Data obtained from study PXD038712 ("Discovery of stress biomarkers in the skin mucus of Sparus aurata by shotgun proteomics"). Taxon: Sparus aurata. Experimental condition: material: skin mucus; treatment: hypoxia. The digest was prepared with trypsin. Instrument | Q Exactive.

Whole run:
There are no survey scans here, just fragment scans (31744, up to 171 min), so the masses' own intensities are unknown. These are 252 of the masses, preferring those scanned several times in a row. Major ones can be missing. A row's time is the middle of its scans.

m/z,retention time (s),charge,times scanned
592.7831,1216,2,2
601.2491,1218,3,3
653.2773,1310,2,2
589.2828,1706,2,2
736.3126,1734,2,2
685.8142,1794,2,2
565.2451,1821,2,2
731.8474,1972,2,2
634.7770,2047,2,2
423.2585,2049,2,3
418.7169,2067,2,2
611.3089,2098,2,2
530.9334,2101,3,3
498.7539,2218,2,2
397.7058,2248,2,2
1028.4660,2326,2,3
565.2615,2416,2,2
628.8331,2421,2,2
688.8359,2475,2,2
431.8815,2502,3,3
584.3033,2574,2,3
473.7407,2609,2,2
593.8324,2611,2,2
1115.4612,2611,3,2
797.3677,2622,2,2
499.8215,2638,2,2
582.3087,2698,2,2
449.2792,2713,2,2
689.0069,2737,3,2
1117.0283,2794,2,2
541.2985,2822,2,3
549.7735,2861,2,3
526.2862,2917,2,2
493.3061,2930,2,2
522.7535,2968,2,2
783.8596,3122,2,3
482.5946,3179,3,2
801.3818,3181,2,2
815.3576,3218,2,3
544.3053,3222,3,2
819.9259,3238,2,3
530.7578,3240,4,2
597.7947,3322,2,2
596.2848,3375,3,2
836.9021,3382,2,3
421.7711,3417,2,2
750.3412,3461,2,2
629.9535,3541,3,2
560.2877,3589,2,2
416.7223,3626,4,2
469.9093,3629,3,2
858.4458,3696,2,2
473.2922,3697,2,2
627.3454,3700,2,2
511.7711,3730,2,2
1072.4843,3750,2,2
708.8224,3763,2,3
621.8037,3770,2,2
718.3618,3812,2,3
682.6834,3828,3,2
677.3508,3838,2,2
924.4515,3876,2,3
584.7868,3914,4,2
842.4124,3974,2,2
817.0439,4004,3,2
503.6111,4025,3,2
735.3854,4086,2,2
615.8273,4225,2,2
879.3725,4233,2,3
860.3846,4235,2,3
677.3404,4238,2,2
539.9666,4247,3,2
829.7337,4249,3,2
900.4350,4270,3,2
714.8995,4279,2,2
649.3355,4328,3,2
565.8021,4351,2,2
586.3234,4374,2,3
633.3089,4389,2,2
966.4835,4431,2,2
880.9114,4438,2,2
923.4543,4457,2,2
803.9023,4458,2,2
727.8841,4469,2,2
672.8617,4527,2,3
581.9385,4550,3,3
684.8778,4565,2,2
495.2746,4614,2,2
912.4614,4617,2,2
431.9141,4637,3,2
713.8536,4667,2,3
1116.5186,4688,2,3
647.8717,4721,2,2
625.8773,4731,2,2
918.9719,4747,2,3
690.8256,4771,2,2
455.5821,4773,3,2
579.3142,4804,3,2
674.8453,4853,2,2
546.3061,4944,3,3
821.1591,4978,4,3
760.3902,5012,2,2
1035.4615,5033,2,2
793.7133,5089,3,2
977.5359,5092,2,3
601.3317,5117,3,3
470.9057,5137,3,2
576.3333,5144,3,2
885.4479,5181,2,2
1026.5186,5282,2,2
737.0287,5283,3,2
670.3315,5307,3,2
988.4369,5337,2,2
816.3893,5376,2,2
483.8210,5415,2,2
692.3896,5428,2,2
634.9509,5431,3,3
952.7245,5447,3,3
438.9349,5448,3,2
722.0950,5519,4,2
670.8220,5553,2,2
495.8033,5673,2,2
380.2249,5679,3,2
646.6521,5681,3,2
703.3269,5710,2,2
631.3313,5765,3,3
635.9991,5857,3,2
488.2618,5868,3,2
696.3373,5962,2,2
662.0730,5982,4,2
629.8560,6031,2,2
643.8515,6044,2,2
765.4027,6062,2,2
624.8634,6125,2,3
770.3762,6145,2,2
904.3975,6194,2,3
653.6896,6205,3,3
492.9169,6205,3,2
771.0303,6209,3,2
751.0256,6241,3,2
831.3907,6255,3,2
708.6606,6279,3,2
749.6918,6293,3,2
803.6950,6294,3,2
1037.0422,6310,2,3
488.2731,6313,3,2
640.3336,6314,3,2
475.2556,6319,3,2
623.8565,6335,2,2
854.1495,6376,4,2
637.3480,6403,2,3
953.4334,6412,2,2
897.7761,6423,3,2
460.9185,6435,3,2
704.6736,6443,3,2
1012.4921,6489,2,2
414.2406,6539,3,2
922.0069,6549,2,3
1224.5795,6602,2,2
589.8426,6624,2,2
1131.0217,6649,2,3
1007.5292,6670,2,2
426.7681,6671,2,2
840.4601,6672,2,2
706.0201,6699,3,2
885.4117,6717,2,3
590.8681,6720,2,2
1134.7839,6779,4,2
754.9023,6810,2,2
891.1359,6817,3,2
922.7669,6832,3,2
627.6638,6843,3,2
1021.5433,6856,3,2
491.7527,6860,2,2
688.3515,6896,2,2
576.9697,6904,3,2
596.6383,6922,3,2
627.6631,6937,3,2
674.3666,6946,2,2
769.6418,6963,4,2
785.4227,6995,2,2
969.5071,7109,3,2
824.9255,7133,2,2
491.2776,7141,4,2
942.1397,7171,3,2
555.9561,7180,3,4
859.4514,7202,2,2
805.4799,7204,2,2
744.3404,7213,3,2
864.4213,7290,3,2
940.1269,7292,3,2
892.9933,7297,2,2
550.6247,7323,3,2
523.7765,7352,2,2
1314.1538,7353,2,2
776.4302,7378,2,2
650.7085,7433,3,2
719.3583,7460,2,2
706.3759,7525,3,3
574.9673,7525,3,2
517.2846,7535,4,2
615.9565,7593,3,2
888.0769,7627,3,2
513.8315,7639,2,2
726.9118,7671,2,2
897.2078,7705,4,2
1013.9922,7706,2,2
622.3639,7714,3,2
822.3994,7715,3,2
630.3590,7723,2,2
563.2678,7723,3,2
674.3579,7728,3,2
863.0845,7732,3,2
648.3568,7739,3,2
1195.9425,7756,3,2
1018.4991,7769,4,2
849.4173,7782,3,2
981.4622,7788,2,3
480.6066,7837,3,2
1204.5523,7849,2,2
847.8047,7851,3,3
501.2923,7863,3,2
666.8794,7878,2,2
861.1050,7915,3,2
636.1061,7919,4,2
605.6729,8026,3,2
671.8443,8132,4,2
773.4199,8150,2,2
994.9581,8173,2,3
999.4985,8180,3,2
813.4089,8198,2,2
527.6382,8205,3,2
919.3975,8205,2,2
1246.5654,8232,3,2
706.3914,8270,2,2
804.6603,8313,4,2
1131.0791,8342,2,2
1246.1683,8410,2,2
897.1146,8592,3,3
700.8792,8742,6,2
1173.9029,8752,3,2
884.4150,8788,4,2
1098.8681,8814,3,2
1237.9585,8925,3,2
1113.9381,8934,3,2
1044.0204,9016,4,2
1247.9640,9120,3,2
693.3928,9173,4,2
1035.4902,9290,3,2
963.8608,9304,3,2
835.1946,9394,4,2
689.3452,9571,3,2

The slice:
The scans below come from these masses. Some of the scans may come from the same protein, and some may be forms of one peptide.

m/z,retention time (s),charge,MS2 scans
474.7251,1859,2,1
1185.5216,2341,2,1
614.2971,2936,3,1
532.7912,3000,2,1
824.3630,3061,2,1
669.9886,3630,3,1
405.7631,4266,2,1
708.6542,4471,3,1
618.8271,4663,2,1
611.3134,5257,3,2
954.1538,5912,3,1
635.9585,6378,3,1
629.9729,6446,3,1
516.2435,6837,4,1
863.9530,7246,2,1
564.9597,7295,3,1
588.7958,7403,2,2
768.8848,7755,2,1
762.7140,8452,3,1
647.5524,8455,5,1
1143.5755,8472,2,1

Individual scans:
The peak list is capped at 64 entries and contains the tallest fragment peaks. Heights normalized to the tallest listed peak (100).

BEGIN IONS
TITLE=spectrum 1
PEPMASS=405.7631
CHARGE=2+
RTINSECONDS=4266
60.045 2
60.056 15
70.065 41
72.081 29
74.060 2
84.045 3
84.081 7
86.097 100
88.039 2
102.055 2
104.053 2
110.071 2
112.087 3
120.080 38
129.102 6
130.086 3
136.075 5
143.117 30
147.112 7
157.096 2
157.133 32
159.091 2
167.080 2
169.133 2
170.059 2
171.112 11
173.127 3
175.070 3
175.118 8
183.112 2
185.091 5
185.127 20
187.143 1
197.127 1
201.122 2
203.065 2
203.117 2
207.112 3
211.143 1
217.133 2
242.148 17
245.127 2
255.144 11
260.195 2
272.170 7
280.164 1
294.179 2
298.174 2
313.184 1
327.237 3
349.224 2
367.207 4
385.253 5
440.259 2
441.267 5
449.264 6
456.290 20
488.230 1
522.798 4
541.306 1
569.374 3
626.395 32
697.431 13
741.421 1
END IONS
Assignment: LAGLALPR, 99%
Protein: Dual specificity protein phosphatase 23 (DUSP23, A0A671WCN5)
Fragment assignments:
70.065: immonium P
86.097: immonium L/I
112.087: immonium R-NH3
143.117: internal-GL-CO
157.133: a2
171.112: internal-GL
175.118: y1
185.127: b2
211.143: internal-LP
242.148: b3
255.144: y2-NH3
272.170: y2
313.184: internal-AGLA
385.253: y3
456.290: y4
569.374: y5
626.395: y6
697.431: y7

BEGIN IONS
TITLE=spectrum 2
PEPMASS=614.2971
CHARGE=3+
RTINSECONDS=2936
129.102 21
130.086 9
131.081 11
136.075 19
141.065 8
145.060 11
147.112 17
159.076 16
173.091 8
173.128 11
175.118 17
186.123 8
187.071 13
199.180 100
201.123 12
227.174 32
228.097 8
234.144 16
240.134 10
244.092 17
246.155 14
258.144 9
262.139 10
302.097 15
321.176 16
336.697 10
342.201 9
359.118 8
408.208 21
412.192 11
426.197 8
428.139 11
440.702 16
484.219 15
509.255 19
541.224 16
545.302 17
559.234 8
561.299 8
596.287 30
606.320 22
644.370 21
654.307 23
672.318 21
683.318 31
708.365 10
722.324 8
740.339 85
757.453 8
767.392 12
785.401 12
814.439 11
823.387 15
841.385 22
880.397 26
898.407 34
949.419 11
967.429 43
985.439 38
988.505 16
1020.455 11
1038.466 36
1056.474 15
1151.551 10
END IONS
Assignment: LLDGEGSLASGTGSSTSSSK, 99%
Protein: Keratin 15 (krt94, A0A671TYG0) (or a close relative)
Fragment assignments:
129.102: y1-H2O
130.086: y1-NH3
131.081: internal-AS-CO
141.065: internal-AS-H2O
145.060: internal-GS
147.112: y1
159.076: internal-AS
173.128: internal-SL-CO
187.071: internal-GE
199.180: a2
201.123: internal-SL
227.174: b2
234.144: y2
240.134: internal-GSL-H2O
244.092: internal-GEG
258.144: internal-GSL
302.097: internal-DGE
321.176: y3
342.201: b3
359.118: internal-DGEG
408.208: y4
412.192: y9-H2O++
440.702: y10-H2O++
484.219: y11-H2O++
509.255: y5
596.287: y6
654.307: b7-H2O
672.318: b7
683.318: y7
722.324: y8-H2O
740.339: y8
767.392: b8-H2O
785.401: b8
841.385: y9
880.397: y10-H2O
898.407: y10
967.429: y11-H2O
985.439: y11
1038.466: y12-H2O
1056.474: y12
1151.551: y13-H2O

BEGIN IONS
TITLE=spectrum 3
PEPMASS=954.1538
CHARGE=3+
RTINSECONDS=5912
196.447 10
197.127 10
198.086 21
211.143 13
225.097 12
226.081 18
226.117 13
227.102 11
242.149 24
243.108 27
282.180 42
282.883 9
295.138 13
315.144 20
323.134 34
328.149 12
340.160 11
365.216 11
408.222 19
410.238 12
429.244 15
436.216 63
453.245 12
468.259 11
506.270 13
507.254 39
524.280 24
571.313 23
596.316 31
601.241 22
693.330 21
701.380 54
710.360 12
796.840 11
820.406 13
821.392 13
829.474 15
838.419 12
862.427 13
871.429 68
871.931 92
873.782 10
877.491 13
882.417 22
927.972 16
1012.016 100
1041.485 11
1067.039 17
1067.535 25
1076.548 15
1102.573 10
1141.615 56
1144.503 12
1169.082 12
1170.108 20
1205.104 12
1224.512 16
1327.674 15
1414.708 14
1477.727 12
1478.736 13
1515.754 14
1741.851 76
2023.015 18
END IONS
Assignment: QNPLAWQPALPETSGEPSQKPQESLK, 99%
Protein: Signal peptidase complex subunit 1 (SPCS1, A0A671W143)
Fragment assignments:
211.143: internal-PL
225.097: b2-H2O
226.081: b2-NH3
226.117: internal-QP
227.102: internal-PE
243.108: b2
282.180: internal-PLA
315.144: internal-WQ
323.134: b3-NH3
328.149: internal-PET
340.160: b3
410.238: internal-QPAL
436.216: b4-NH3
453.245: b4
468.259: internal-PLAW
506.270: b5-H2O
507.254: b5-NH3
524.280: b5
571.313: y10++
596.316: internal-PLAWQ
601.241: internal-PETSGE
693.330: b6-NH3
701.380: y6
710.360: b6
820.406: b7-H2O
821.392: b7-NH3
829.474: y7
838.419: b7
862.427: y16-H2O++
871.429: y16++
871.931: y16++ M+1
927.972: y17++
1012.016: y19++
1067.039: y20-H2O++
1067.535: y20-NH3++
1102.573: b10-NH3
1141.615: y10
1169.082: y21++
1327.674: y12
1414.708: y13
1515.754: y14
1741.851: y16
2023.015: y19

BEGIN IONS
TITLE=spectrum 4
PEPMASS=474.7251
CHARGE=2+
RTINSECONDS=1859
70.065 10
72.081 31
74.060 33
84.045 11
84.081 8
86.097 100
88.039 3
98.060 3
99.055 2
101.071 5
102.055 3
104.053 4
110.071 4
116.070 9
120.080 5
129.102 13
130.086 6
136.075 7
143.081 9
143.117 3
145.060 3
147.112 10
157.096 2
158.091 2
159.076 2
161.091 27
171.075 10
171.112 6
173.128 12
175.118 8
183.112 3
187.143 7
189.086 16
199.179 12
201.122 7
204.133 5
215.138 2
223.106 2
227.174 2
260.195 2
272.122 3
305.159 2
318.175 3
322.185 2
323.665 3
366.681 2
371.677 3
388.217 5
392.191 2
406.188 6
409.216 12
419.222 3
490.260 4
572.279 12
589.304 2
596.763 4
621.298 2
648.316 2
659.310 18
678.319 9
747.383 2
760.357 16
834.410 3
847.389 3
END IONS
Assignment: TSTSYSFR, 99%
Protein: Keratin 15 (krt94, A0A671TYG0) (or a close relative)
Fragment assignments:
74.060: a1
120.080: immonium F
136.075: immonium Y
158.091: y1-NH3
161.091: a2
171.075: b2-H2O
175.118: y1
189.086: b2
272.122: b3-H2O
305.159: y2-NH3
322.185: y2
371.677: y6-H2O++
392.191: y3-NH3
409.216: y3
572.279: y4
659.310: y5
760.357: y6
847.389: y7

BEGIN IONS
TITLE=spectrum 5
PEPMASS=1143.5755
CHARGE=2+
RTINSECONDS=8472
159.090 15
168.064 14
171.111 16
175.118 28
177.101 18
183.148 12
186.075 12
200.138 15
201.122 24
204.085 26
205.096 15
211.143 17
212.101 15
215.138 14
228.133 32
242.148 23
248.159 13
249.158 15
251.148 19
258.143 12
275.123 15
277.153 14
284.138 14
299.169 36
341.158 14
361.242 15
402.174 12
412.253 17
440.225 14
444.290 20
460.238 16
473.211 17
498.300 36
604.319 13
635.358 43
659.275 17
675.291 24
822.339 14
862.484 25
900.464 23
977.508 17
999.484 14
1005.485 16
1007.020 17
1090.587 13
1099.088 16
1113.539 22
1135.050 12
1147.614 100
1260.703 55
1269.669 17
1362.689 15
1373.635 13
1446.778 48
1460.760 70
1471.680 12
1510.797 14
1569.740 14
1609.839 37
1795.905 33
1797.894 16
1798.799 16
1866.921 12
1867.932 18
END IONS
Assignment: GFGSAAGEYWLGLDNIHHLTK, 90%
Protein: Microfibril-associated glycoprotein 4-like (LOC115579797, A0A671UI57)
Fragment assignments:
159.090: immonium W
171.111: internal-LG
177.101: a2
200.138: internal-NI-CO
205.096: b2
215.138: internal-LT
228.133: internal-NI
248.159: y2
251.148: internal-IH
275.123: internal-HH
361.242: y3
402.174: b5-H2O
473.211: b6-H2O
498.300: y4
635.358: y5
659.275: b8-H2O
822.339: b9-H2O
862.484: y7
977.508: y8
1090.587: y9
1135.050: precursor-NH3++
1147.614: y10
1260.703: y11
1446.778: y12
1609.839: y13
1795.905: y15
1866.921: y16
1867.932: y16 M+1

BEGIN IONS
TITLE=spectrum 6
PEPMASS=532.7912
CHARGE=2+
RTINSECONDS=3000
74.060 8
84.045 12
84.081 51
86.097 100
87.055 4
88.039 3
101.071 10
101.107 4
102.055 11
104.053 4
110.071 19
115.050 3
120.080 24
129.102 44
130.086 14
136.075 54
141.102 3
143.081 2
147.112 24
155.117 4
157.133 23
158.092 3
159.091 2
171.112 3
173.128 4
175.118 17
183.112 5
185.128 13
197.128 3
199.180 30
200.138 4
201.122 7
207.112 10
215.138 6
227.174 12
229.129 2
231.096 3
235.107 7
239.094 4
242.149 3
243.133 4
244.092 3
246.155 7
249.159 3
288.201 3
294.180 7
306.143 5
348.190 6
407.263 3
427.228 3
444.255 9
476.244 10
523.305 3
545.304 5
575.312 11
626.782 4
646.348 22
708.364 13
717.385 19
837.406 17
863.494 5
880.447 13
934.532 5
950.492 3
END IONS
Assignment: ALYAAVTEAR, 99%
Protein: Protein polybromo-1 (pbrm1l, A0A671VR53)
Fragment assignments:
74.060: immonium T
84.045: immonium E-H2O
86.097: immonium L/I
102.055: immonium E
136.075: immonium Y
143.081: internal-AA
157.133: a2
158.092: y1-NH3
171.112: internal-AV
173.128: internal-VT-CO
175.118: y1
183.112: internal-VT-H2O
185.128: b2
201.122: internal-VT
207.112: internal-YA-CO
229.129: y2-NH3
231.096: internal-TE
235.107: internal-YA
242.149: internal-AAV
246.155: y2
306.143: internal-YAA
348.190: b3
476.244: y4
575.312: y5
646.348: y6
717.385: y7
880.447: y8

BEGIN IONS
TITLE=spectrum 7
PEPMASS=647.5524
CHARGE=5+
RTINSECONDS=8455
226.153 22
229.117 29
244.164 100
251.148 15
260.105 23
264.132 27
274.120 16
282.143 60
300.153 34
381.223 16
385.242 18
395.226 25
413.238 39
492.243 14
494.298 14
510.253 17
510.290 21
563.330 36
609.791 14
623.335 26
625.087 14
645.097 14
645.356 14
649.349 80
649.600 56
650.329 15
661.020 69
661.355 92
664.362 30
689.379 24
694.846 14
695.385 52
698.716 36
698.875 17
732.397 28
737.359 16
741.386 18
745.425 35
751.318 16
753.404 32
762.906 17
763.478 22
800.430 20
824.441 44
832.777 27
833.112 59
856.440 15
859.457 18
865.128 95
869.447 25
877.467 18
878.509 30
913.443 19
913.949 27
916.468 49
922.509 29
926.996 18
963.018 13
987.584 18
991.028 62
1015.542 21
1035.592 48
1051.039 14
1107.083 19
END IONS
Assignment: DLPTTLPPGFTIGAVLERENPHDAVVLHPK, 90%
Protein: Porphobilinogen deaminase (HMBS, A0A671UJS0)
Fragment assignments:
226.153: y2-H2O
229.117: b2
244.164: y2
282.143: internal-PTT-H2O
300.153: internal-PTT
381.223: y3
413.238: internal-LPTT
510.253: b5-H2O
510.290: internal-PTTLP
623.335: b6-H2O
661.020: y18+++
661.355: y18+++ M+1
698.716: y19+++
732.397: y20+++
763.478: y7
800.430: y22+++
832.777: y23+++
833.112: y23+++ M+1
865.128: y24+++
877.467: y15++
878.509: y8
926.996: y16++
991.028: y18++

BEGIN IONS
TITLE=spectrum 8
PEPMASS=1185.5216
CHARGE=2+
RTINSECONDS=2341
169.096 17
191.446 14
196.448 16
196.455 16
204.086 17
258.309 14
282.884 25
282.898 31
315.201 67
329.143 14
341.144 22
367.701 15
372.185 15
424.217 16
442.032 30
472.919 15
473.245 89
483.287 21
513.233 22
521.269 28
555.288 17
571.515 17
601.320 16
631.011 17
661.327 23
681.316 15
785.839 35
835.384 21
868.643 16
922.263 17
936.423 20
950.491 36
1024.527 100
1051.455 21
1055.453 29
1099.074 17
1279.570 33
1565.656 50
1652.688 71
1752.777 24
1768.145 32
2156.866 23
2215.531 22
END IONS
Assignment: ATSPSSSVSGGGDLDDTSSSTPGSGR via the M+1 peak, 90%
Protein: Protein polybromo-1 (pbrm1l, A0A671VR53)
Fragment assignments:
473.245: y5
513.233: b6-H2O
661.327: y7
835.384: y9
936.423: y10
1051.455: y11
1055.453: y23++
1279.570: y13
1565.656: y17
1652.688: y18

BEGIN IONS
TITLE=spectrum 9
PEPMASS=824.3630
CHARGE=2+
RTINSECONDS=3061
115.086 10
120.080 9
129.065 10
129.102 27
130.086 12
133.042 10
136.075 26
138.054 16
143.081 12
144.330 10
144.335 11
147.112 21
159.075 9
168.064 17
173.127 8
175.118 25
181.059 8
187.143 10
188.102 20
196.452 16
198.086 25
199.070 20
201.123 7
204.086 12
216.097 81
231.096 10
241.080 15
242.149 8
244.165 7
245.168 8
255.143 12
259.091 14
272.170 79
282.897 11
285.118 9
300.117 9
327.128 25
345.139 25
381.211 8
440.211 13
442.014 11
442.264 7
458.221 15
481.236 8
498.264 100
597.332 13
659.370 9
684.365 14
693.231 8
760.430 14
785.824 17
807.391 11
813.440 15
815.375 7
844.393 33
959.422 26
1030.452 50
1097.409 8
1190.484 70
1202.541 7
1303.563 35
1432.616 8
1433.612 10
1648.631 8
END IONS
Assignment: NTELC[+57.0215]ADC[+57.0215]SVPEPR, 90%
Protein: G protein-coupled receptor kinase interacting ArfGAP 2a (GIT2, A0A671XP77)
Fragment assignments:
133.042: immonium C(cam)
175.118: y1
188.102: a2
198.086: b2-H2O
199.070: b2-NH3
216.097: b2
231.096: internal-TE
255.143: y2-NH3
272.170: y2
327.128: b3-H2O
345.139: b3
440.211: b4-H2O
458.221: b4
481.236: y4-NH3
498.264: y4
597.332: y5
684.365: y6
844.393: y7
959.422: y8
1030.452: y9
1190.484: y10
1303.563: y11
1432.616: y12
1433.612: y12 M+1

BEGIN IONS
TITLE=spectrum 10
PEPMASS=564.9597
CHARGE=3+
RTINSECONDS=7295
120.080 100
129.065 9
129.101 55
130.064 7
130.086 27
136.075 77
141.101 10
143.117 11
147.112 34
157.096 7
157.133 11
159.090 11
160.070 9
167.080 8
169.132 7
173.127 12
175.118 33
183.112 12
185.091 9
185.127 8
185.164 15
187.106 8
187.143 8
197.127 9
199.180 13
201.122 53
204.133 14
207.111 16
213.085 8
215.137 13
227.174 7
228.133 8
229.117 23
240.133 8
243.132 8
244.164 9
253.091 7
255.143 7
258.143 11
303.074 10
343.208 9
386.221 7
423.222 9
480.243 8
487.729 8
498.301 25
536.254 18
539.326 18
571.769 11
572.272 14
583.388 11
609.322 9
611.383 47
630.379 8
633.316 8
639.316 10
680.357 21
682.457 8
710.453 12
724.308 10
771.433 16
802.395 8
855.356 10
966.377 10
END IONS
Assignment: RVELLVQMEDFEGK, 99%
Protein: a variant or close relative of Microfibril-associated glycoprotein 4-like (LOC115579797, A0A671UI57)
Fragment assignments:
120.080: b2-NH3++
129.101: y1-H2O
130.086: y1-NH3
147.112: y1
187.106: y2-NH3
204.133: y2
480.243: y4
498.301: b4
583.388: a5
611.383: b5
682.457: a6
710.453: b6
724.308: y6
855.356: y7
966.377: y8-NH3

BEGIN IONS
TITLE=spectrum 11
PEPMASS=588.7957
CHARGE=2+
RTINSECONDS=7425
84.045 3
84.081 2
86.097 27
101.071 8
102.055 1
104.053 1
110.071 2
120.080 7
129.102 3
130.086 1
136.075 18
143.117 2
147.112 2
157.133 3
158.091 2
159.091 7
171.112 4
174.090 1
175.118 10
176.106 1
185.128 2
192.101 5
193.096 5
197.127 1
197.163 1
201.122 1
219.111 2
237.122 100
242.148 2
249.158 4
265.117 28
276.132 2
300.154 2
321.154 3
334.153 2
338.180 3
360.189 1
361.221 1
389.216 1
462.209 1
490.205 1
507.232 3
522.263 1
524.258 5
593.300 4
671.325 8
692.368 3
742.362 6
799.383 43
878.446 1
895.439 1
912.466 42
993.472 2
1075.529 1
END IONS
Assignment: TYLGAFWYR, 99%
Protein: Microfibril-associated glycoprotein 4-like (LOC115579797, A0A671UI57)
Fragment assignments:
86.097: immonium L/I
120.080: immonium F
136.075: immonium Y
143.117: internal-LG-CO
158.091: y1-NH3
159.091: immonium W
171.112: internal-LG
175.118: y1
219.111: internal-AF
237.122: a2
242.148: internal-LGA
265.117: b2
276.132: internal-GAF
321.154: y2-NH3
334.153: internal-FW
338.180: y2
360.189: b3-H2O
389.216: internal-LGAF
462.209: internal-GAFW
507.232: y3-NH3
524.258: y3
671.325: y4
742.362: y5
799.383: y6
895.439: y7-NH3
912.466: y7
1075.529: y8

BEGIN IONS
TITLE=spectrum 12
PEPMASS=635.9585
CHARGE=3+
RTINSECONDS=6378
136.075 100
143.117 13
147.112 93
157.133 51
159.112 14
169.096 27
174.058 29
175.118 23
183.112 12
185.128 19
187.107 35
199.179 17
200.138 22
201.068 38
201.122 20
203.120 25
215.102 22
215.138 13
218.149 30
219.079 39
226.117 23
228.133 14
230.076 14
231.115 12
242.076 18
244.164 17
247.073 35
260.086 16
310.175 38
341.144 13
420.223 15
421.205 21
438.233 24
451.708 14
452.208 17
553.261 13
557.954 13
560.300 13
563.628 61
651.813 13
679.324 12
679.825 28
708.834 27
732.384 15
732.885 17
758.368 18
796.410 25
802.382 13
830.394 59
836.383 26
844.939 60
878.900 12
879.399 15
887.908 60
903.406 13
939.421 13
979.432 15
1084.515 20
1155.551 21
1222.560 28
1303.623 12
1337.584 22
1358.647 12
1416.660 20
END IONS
Assignment: MDGSVNFYRPWDQYK, 99%
Protein: Microfibril-associated glycoprotein 4-like (LOC115579797, A0A671UI57)
Fragment assignments:
136.075: immonium Y
147.112: y1
219.079: a2
242.076: internal-DGS-H2O
247.073: b2
260.086: internal-DGS
310.175: y2
420.223: y3-H2O
421.205: y3-NH3
438.233: y3
553.261: y4
651.813: y9++
708.834: y10++
758.368: y11++
830.394: y13++
836.383: y6
878.900: y14-H2O++
879.399: y14-NH3++
887.908: y14++
1155.551: y8
1416.660: y10

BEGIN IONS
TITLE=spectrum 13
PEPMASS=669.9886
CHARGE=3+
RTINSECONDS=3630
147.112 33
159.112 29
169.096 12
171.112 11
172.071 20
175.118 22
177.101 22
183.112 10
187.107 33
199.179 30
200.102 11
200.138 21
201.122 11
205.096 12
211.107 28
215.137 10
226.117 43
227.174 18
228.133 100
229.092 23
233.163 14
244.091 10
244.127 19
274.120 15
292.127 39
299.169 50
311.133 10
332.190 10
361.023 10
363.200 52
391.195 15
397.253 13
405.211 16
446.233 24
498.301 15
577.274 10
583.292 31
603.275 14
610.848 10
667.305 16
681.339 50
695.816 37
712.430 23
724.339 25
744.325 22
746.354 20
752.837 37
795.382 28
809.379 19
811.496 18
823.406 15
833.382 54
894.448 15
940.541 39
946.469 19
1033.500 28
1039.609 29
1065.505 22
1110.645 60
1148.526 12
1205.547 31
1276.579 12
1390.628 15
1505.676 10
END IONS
Assignment: VSGFINGGAGDSLSYHNGQK, 99%
Protein: a variant or close relative of Microfibril-associated glycoprotein 4-like (LOC115579797, A0A671UI57)
Fragment assignments:
147.112: y1
159.112: a2
169.096: b2-H2O
187.107: b2
226.117: b3-H2O
229.092: internal-NGG
244.091: internal-AGD
244.127: b3
292.127: internal-SGF
332.190: y3
363.200: a4
391.195: b4
405.211: internal-SGFI
446.233: y4
583.292: y5
603.275: y11++
667.305: y13++
695.816: y14++
744.325: y15-NH3++
746.354: y6
752.837: y15++
809.379: y16++
833.382: y7
946.469: y8
1033.500: y9
1148.526: y10
1205.547: y11
1276.579: y12
1390.628: y14

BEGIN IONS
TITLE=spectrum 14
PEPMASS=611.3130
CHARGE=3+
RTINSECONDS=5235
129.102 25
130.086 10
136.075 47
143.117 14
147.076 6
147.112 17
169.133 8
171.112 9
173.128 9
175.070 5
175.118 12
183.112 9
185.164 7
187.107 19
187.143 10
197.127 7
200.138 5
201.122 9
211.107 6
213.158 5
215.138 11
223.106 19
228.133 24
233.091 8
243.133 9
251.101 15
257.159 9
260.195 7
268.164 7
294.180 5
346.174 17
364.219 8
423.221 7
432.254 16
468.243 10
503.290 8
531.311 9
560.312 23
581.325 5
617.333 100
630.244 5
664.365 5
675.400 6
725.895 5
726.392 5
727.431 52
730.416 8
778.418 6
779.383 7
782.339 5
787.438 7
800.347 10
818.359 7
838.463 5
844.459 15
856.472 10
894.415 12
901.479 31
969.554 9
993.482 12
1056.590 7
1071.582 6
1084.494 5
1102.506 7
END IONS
Assignment: SSSGGTGGGIGLGGGLGGAGTVR, 99%
Protein: Keratin 15 (krt94, A0A671TYG0) (or a close relative)
Fragment assignments:
147.076: a2
175.070: b2
175.118: y1
228.133: internal-GGI
257.159: y2-NH3
432.254: y4
503.290: y5
560.312: y6
617.333: y7
630.244: b9-H2O
730.416: y8
787.438: y9
800.347: b11-H2O
818.359: b11
844.459: y10
901.479: y11
1071.582: y13
1084.494: b15-H2O
1102.506: b15
Apparently also in the isolation window: YSLEPVAAELK/2 at m/z 610.33, with y1 147.112, b2 251.101, y2 260.195, y5 531.311, y7 727.431, y8 856.472, y9 969.554, y10 1056.590

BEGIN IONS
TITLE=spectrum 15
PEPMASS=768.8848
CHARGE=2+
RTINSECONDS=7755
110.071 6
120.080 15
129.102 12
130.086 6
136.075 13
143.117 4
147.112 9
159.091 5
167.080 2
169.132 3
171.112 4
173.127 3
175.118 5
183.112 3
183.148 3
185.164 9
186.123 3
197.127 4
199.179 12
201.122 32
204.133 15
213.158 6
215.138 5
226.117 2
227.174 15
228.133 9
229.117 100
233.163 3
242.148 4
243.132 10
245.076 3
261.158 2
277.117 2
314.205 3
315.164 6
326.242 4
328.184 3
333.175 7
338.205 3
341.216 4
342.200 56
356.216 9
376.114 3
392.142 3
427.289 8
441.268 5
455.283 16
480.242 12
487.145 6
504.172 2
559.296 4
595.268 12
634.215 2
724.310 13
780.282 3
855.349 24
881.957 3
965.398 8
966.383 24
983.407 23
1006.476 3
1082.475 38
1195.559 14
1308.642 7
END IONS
Against scan 10, this peptide measures about 156.10 Da lighter. The peaks in common include that scan's y1, y2, y4, y6 and y7. Shifted by that mass: that scan's b4 to 342.200 (b3 here), b5 to 455.283 (b4 here).
Assignment: VELLVQMEDFEGK, 99%
Protein: Microfibril-associated glycoprotein 4-like (LOC115579797, A0A671UI57)
Fragment assignments:
120.080: immonium F
129.102: y1-H2O
130.086: y1-NH3
147.112: y1
185.164: internal-LV-CO
186.123: y2-H2O
199.179: internal-LL-CO
201.122: a2
204.133: y2
213.158: internal-LV
215.138: internal-EL-CO
227.174: internal-LL
228.133: internal-VQ
229.117: b2
243.132: internal-EL
245.076: internal-ED
277.117: internal-FE
314.205: a3
315.164: y3-H2O
326.242: internal-LLV
333.175: y3
338.205: internal-ELL-H2O
341.216: internal-LVQ
342.200: b3
356.216: internal-ELL
376.114: internal-MED
392.142: internal-EDF
427.289: a4
455.283: b4
480.242: y4
504.172: internal-QMED
595.268: y5
724.310: y6
855.349: y7
965.398: y8-H2O
966.383: y8-NH3
983.407: y8
1082.475: y9
1195.559: y10
1308.642: y11

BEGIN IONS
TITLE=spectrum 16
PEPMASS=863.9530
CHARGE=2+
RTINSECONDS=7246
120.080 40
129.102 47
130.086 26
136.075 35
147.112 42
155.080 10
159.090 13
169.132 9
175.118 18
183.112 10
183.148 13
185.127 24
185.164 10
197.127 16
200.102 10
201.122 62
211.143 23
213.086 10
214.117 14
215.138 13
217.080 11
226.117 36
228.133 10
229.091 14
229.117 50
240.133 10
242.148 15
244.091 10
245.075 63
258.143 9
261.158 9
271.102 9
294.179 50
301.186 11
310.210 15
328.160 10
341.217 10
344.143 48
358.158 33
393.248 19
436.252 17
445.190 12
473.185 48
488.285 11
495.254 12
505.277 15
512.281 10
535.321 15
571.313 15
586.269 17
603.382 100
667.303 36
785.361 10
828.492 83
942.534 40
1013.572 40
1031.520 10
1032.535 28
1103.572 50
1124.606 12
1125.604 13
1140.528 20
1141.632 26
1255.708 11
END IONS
Assignment: DLDELQANPQPLVFK, 99%
Protein: peptidylprolyl isomerase (AIP, A0A671X2U0)
Fragment assignments:
120.080: immonium F
129.102: y1-H2O
130.086: y1-NH3
147.112: y1
183.148: internal-PL-CO
200.102: internal-QA
201.122: a2
211.143: internal-PL
217.080: internal-DE-CO
226.117: internal-PQ
229.117: b2
242.148: internal-LQ
245.075: internal-DE
294.179: y2
310.210: internal-PLV
344.143: b3
358.158: internal-LDE
393.248: y3
436.252: internal-PQPL
445.190: a4
473.185: b4
535.321: internal-PQPLV
571.313: y10++
586.269: b5
603.382: y5
785.361: b7
828.492: y7
942.534: y8
1013.572: y9
1124.606: y10-NH3
1125.604: y10-NH3 M+1
1141.632: y10

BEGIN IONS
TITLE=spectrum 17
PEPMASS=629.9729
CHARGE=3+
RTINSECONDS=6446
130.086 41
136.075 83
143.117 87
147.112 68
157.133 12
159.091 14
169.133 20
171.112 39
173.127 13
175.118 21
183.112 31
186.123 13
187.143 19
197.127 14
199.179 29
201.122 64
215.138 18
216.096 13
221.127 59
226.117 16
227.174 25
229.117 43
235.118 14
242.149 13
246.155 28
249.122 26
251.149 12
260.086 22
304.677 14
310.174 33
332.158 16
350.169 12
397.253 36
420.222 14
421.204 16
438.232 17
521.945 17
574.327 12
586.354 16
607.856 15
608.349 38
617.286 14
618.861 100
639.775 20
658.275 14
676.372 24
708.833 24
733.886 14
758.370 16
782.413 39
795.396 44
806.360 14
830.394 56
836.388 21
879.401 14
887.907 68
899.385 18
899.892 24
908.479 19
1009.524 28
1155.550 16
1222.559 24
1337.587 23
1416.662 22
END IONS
Assignment: IDGSVNFYRPWDQYK, 99%
Protein: a variant or close relative of Microfibril-associated glycoprotein 4-like (LOC115579797, A0A671UI57)
Fragment assignments:
130.086: y1-NH3
136.075: immonium Y
147.112: y1
159.091: immonium W
201.122: a2
229.117: b2
260.086: internal-DGS
310.174: y2
420.222: y3-H2O
421.204: y3-NH3
438.232: y3
708.833: y10++
758.370: y11++
830.394: y13++
836.388: y6
879.401: y14-NH3++
887.907: y14++
1155.550: y8
1416.662: y10

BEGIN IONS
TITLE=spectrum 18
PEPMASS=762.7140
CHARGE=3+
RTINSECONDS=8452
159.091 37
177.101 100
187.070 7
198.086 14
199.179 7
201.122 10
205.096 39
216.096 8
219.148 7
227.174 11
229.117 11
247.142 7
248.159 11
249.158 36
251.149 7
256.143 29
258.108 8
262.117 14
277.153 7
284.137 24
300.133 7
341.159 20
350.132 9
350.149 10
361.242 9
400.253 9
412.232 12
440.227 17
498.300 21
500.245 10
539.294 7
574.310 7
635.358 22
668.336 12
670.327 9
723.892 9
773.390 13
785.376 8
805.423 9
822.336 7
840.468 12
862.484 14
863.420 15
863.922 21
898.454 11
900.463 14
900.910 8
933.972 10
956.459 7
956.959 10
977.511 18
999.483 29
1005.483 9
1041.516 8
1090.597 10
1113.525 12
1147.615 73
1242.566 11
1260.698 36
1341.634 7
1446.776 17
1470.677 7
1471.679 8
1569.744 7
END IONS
Same neutral mass as scan 5, in a different charge state and at about the same time. Recurring here: scan 5's y4, y5, y7, y8, y9, y10, y11 and y12.
Assignment: GFGSAAGEYWLGLDNIHHLTK, 99%
Protein: Microfibril-associated glycoprotein 4-like (LOC115579797, A0A671UI57)
Fragment assignments:
159.091: immonium W
177.101: a2
187.070: internal-GE
198.086: internal-GSA-H2O
201.122: internal-LD-CO
205.096: b2
216.096: internal-GSA
229.117: internal-LD
248.159: y2
251.149: internal-IH
258.108: internal-AGE
262.117: b3
350.132: internal-GEY
350.149: internal-YW
361.242: y3
498.300: y4
574.310: y10++
635.358: y5
723.892: y12++
805.423: y13++
822.336: b9-H2O
862.484: y7
898.454: y15++
933.972: y16++
977.511: y8
1041.516: y19++
1090.597: y9
1147.615: y10
1260.698: y11
1446.776: y12

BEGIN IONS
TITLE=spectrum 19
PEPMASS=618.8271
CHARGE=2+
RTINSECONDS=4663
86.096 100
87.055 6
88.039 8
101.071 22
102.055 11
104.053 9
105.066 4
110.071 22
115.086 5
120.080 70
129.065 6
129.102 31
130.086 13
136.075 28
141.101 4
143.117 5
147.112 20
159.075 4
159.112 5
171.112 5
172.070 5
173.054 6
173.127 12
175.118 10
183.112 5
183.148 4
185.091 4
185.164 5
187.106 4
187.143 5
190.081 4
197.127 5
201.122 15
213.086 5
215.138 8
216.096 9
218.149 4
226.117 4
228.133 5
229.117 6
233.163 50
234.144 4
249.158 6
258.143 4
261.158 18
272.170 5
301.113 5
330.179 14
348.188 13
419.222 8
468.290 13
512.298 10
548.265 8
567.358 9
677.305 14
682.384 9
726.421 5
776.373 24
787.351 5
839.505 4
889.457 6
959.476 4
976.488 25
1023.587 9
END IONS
Assignment: FLSIVEEANSK, 99%
Protein: Dual specificity protein phosphatase 23 (DUSP23, A0A671WCN5)
Fragment assignments:
86.096: immonium L/I
87.055: immonium N
102.055: immonium E
120.080: immonium F
129.102: y1-H2O
130.086: y1-NH3
147.112: y1
173.127: internal-LS-CO
183.112: internal-LS-H2O
201.122: internal-LS
229.117: internal-VE
233.163: a2
234.144: y2
261.158: b2
330.179: b3-H2O
348.188: b3
419.222: y4
548.265: y5
677.305: y6
776.373: y7
889.457: b8
976.488: y9
Apparently also in the isolation window: DGQQSVTNPSLTHLISR/3 at m/z 618.32, with b2 173.054, y1 175.118, b3 301.113, y6 726.421, y7 839.505, y9 1023.587

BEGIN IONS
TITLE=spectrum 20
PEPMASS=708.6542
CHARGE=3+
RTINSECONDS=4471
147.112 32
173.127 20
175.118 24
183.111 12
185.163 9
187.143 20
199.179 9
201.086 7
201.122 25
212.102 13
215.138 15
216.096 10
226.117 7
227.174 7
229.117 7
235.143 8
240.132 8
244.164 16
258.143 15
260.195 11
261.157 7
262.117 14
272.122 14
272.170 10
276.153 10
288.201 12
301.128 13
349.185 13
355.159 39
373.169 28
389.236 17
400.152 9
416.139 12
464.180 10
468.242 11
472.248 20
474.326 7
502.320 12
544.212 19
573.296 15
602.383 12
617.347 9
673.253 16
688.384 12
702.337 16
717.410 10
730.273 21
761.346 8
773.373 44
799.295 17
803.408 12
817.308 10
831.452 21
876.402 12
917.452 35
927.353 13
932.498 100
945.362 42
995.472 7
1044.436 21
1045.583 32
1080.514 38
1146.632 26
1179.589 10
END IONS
Assignment: HYNEEGSQVYNDADILEK, 99%
Protein: Protein polybromo-1 (pbrm1l, A0A671VR53)
Fragment assignments:
147.112: y1
258.143: y2-H2O
276.153: y2
301.128: b2
389.236: y3
400.152: b7-H2O++
416.139: internal-NDAD
464.180: b8-H2O++
502.320: y4
544.212: b4
617.347: y5
673.253: b5
688.384: y6
730.273: b6
799.295: b7-H2O
803.408: y7
817.308: b7
917.452: y8
927.353: b8-H2O
945.362: b8
1044.436: b9
1080.514: y9
1179.589: y10
Apparently also in the isolation window: GDVTITNDGATILK/2 at m/z 709.38, with y2 260.195, b3 272.122, b4 373.169, y4 474.326, y6 602.383, y7 717.410, y8 831.452, y9 932.498, y10 1045.583, y11 1146.632

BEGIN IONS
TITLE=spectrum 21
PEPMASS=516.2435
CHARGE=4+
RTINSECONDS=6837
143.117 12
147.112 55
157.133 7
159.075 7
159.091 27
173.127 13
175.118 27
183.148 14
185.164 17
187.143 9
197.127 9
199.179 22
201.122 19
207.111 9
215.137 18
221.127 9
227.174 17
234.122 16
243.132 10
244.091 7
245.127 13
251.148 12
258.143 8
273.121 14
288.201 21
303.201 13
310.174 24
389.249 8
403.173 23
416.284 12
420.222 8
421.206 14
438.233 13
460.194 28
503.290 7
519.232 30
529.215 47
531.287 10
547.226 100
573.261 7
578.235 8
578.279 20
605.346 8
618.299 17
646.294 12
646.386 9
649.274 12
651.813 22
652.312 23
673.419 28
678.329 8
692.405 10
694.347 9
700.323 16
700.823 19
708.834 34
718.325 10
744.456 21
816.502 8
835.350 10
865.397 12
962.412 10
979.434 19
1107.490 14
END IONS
Relative to scan 12, this peptide measures about 156.09 Da heavier. The peaks in common include scan 12's y1, y2, y3, y9++ and y10++. Shifted by that mass: scan 12's b2 to 403.173 (b3 here).
Assignment: RMDGSVNFYRPWDQYK, 99%
Protein: Microfibril-associated glycoprotein 4-like (LOC115579797, A0A671UI57)
Fragment assignments:
147.112: y1
159.091: immonium W
310.174: y2
403.173: b3
420.222: y3-H2O
421.206: y3-NH3
438.233: y3
460.194: b4
519.232: a5
529.215: b5-H2O
547.226: b5
578.279: y8++
618.299: a6
646.294: b6
651.813: y9++
652.312: y9++ M+1
700.323: y10-NH3++
700.823: y10-NH3++ M+1
708.834: y10++

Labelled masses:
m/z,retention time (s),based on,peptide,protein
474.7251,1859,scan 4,TSTSYSFR,krt94 (or a close relative)
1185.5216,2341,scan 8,ATSPSSSVSGGGDLDDTSSSTPGSGR via the M+1 peak,pbrm1l
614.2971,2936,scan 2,LLDGEGSLASGTGSSTSSSK,krt94 (or a close relative)
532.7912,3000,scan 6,ALYAAVTEAR,pbrm1l
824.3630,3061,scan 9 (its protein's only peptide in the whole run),NTELC[+57.0215]ADC[+57.0215]SVPEPR,GIT2 (rests on one peptide)
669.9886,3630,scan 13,VSGFINGGAGDSLSYHNGQK,a variant or close relative of Microfibril-associated glycoprotein 4-like (A0A671UI57)
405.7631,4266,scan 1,LAGLALPR,DUSP23
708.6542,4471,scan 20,HYNEEGSQVYNDADILEK,pbrm1l
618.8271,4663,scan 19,FLSIVEEANSK,DUSP23
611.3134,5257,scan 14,SSSGGTGGGIGLGGGLGGAGTVR,krt94 (or a close relative)
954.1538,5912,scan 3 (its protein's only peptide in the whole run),QNPLAWQPALPETSGEPSQKPQESLK,SPCS1 (rests on one peptide)
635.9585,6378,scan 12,MDGSVNFYRPWDQYK,Microfibril-associated glycoprotein 4-like (A0A671UI57)
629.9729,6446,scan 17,IDGSVNFYRPWDQYK,a variant or close relative of Microfibril-associated glycoprotein 4-like (A0A671UI57)
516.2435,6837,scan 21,RMDGSVNFYRPWDQYK,Microfibril-associated glycoprotein 4-like (A0A671UI57)
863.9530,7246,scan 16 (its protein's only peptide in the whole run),DLDELQANPQPLVFK,AIP (rests on one peptide)
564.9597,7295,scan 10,RVELLVQMEDFEGK,a variant or close relative of Microfibril-associated glycoprotein 4-like (A0A671UI57)
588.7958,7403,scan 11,TYLGAFWYR,Microfibril-associated glycoprotein 4-like (A0A671UI57)
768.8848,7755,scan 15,VELLVQMEDFEGK,Microfibril-associated glycoprotein 4-like (A0A671UI57)
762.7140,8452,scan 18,GFGSAAGEYWLGLDNIHHLTK,Microfibril-associated glycoprotein 4-like (A0A671UI57)
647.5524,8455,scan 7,DLPTTLPPGFTIGAVLERENPHDAVVLHPK,HMBS
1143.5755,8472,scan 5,GFGSAAGEYWLGLDNIHHLTK,Microfibril-associated glycoprotein 4-like (A0A671UI57)

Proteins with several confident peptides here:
- Scans 1 and 19: 2 peptides of Dual specificity protein phosphatase 23 (DUSP23, A0A671WCN5). These scans cover residues 17-24 and 78-88 of its 162 residues.
- Scans 2, 4 and 14: 3 peptides of Keratin 15 (krt94, A0A671TYG0). These scans cover residues 5-35 and 417-436 of its 457 residues.
- Scans 5, 10, 11, 12, 13, 15, 17, 18 and 21: 8 peptides of Microfibril-associated glycoprotein 4-like (LOC115579797, A0A671UI57) or of its close relatives.
- Scans 6, 8 and 20: 3 peptides of Protein polybromo-1 (pbrm1l, A0A671VR53). These scans cover residues 31-56, 531-540 and 605-622 of its 1667 residues.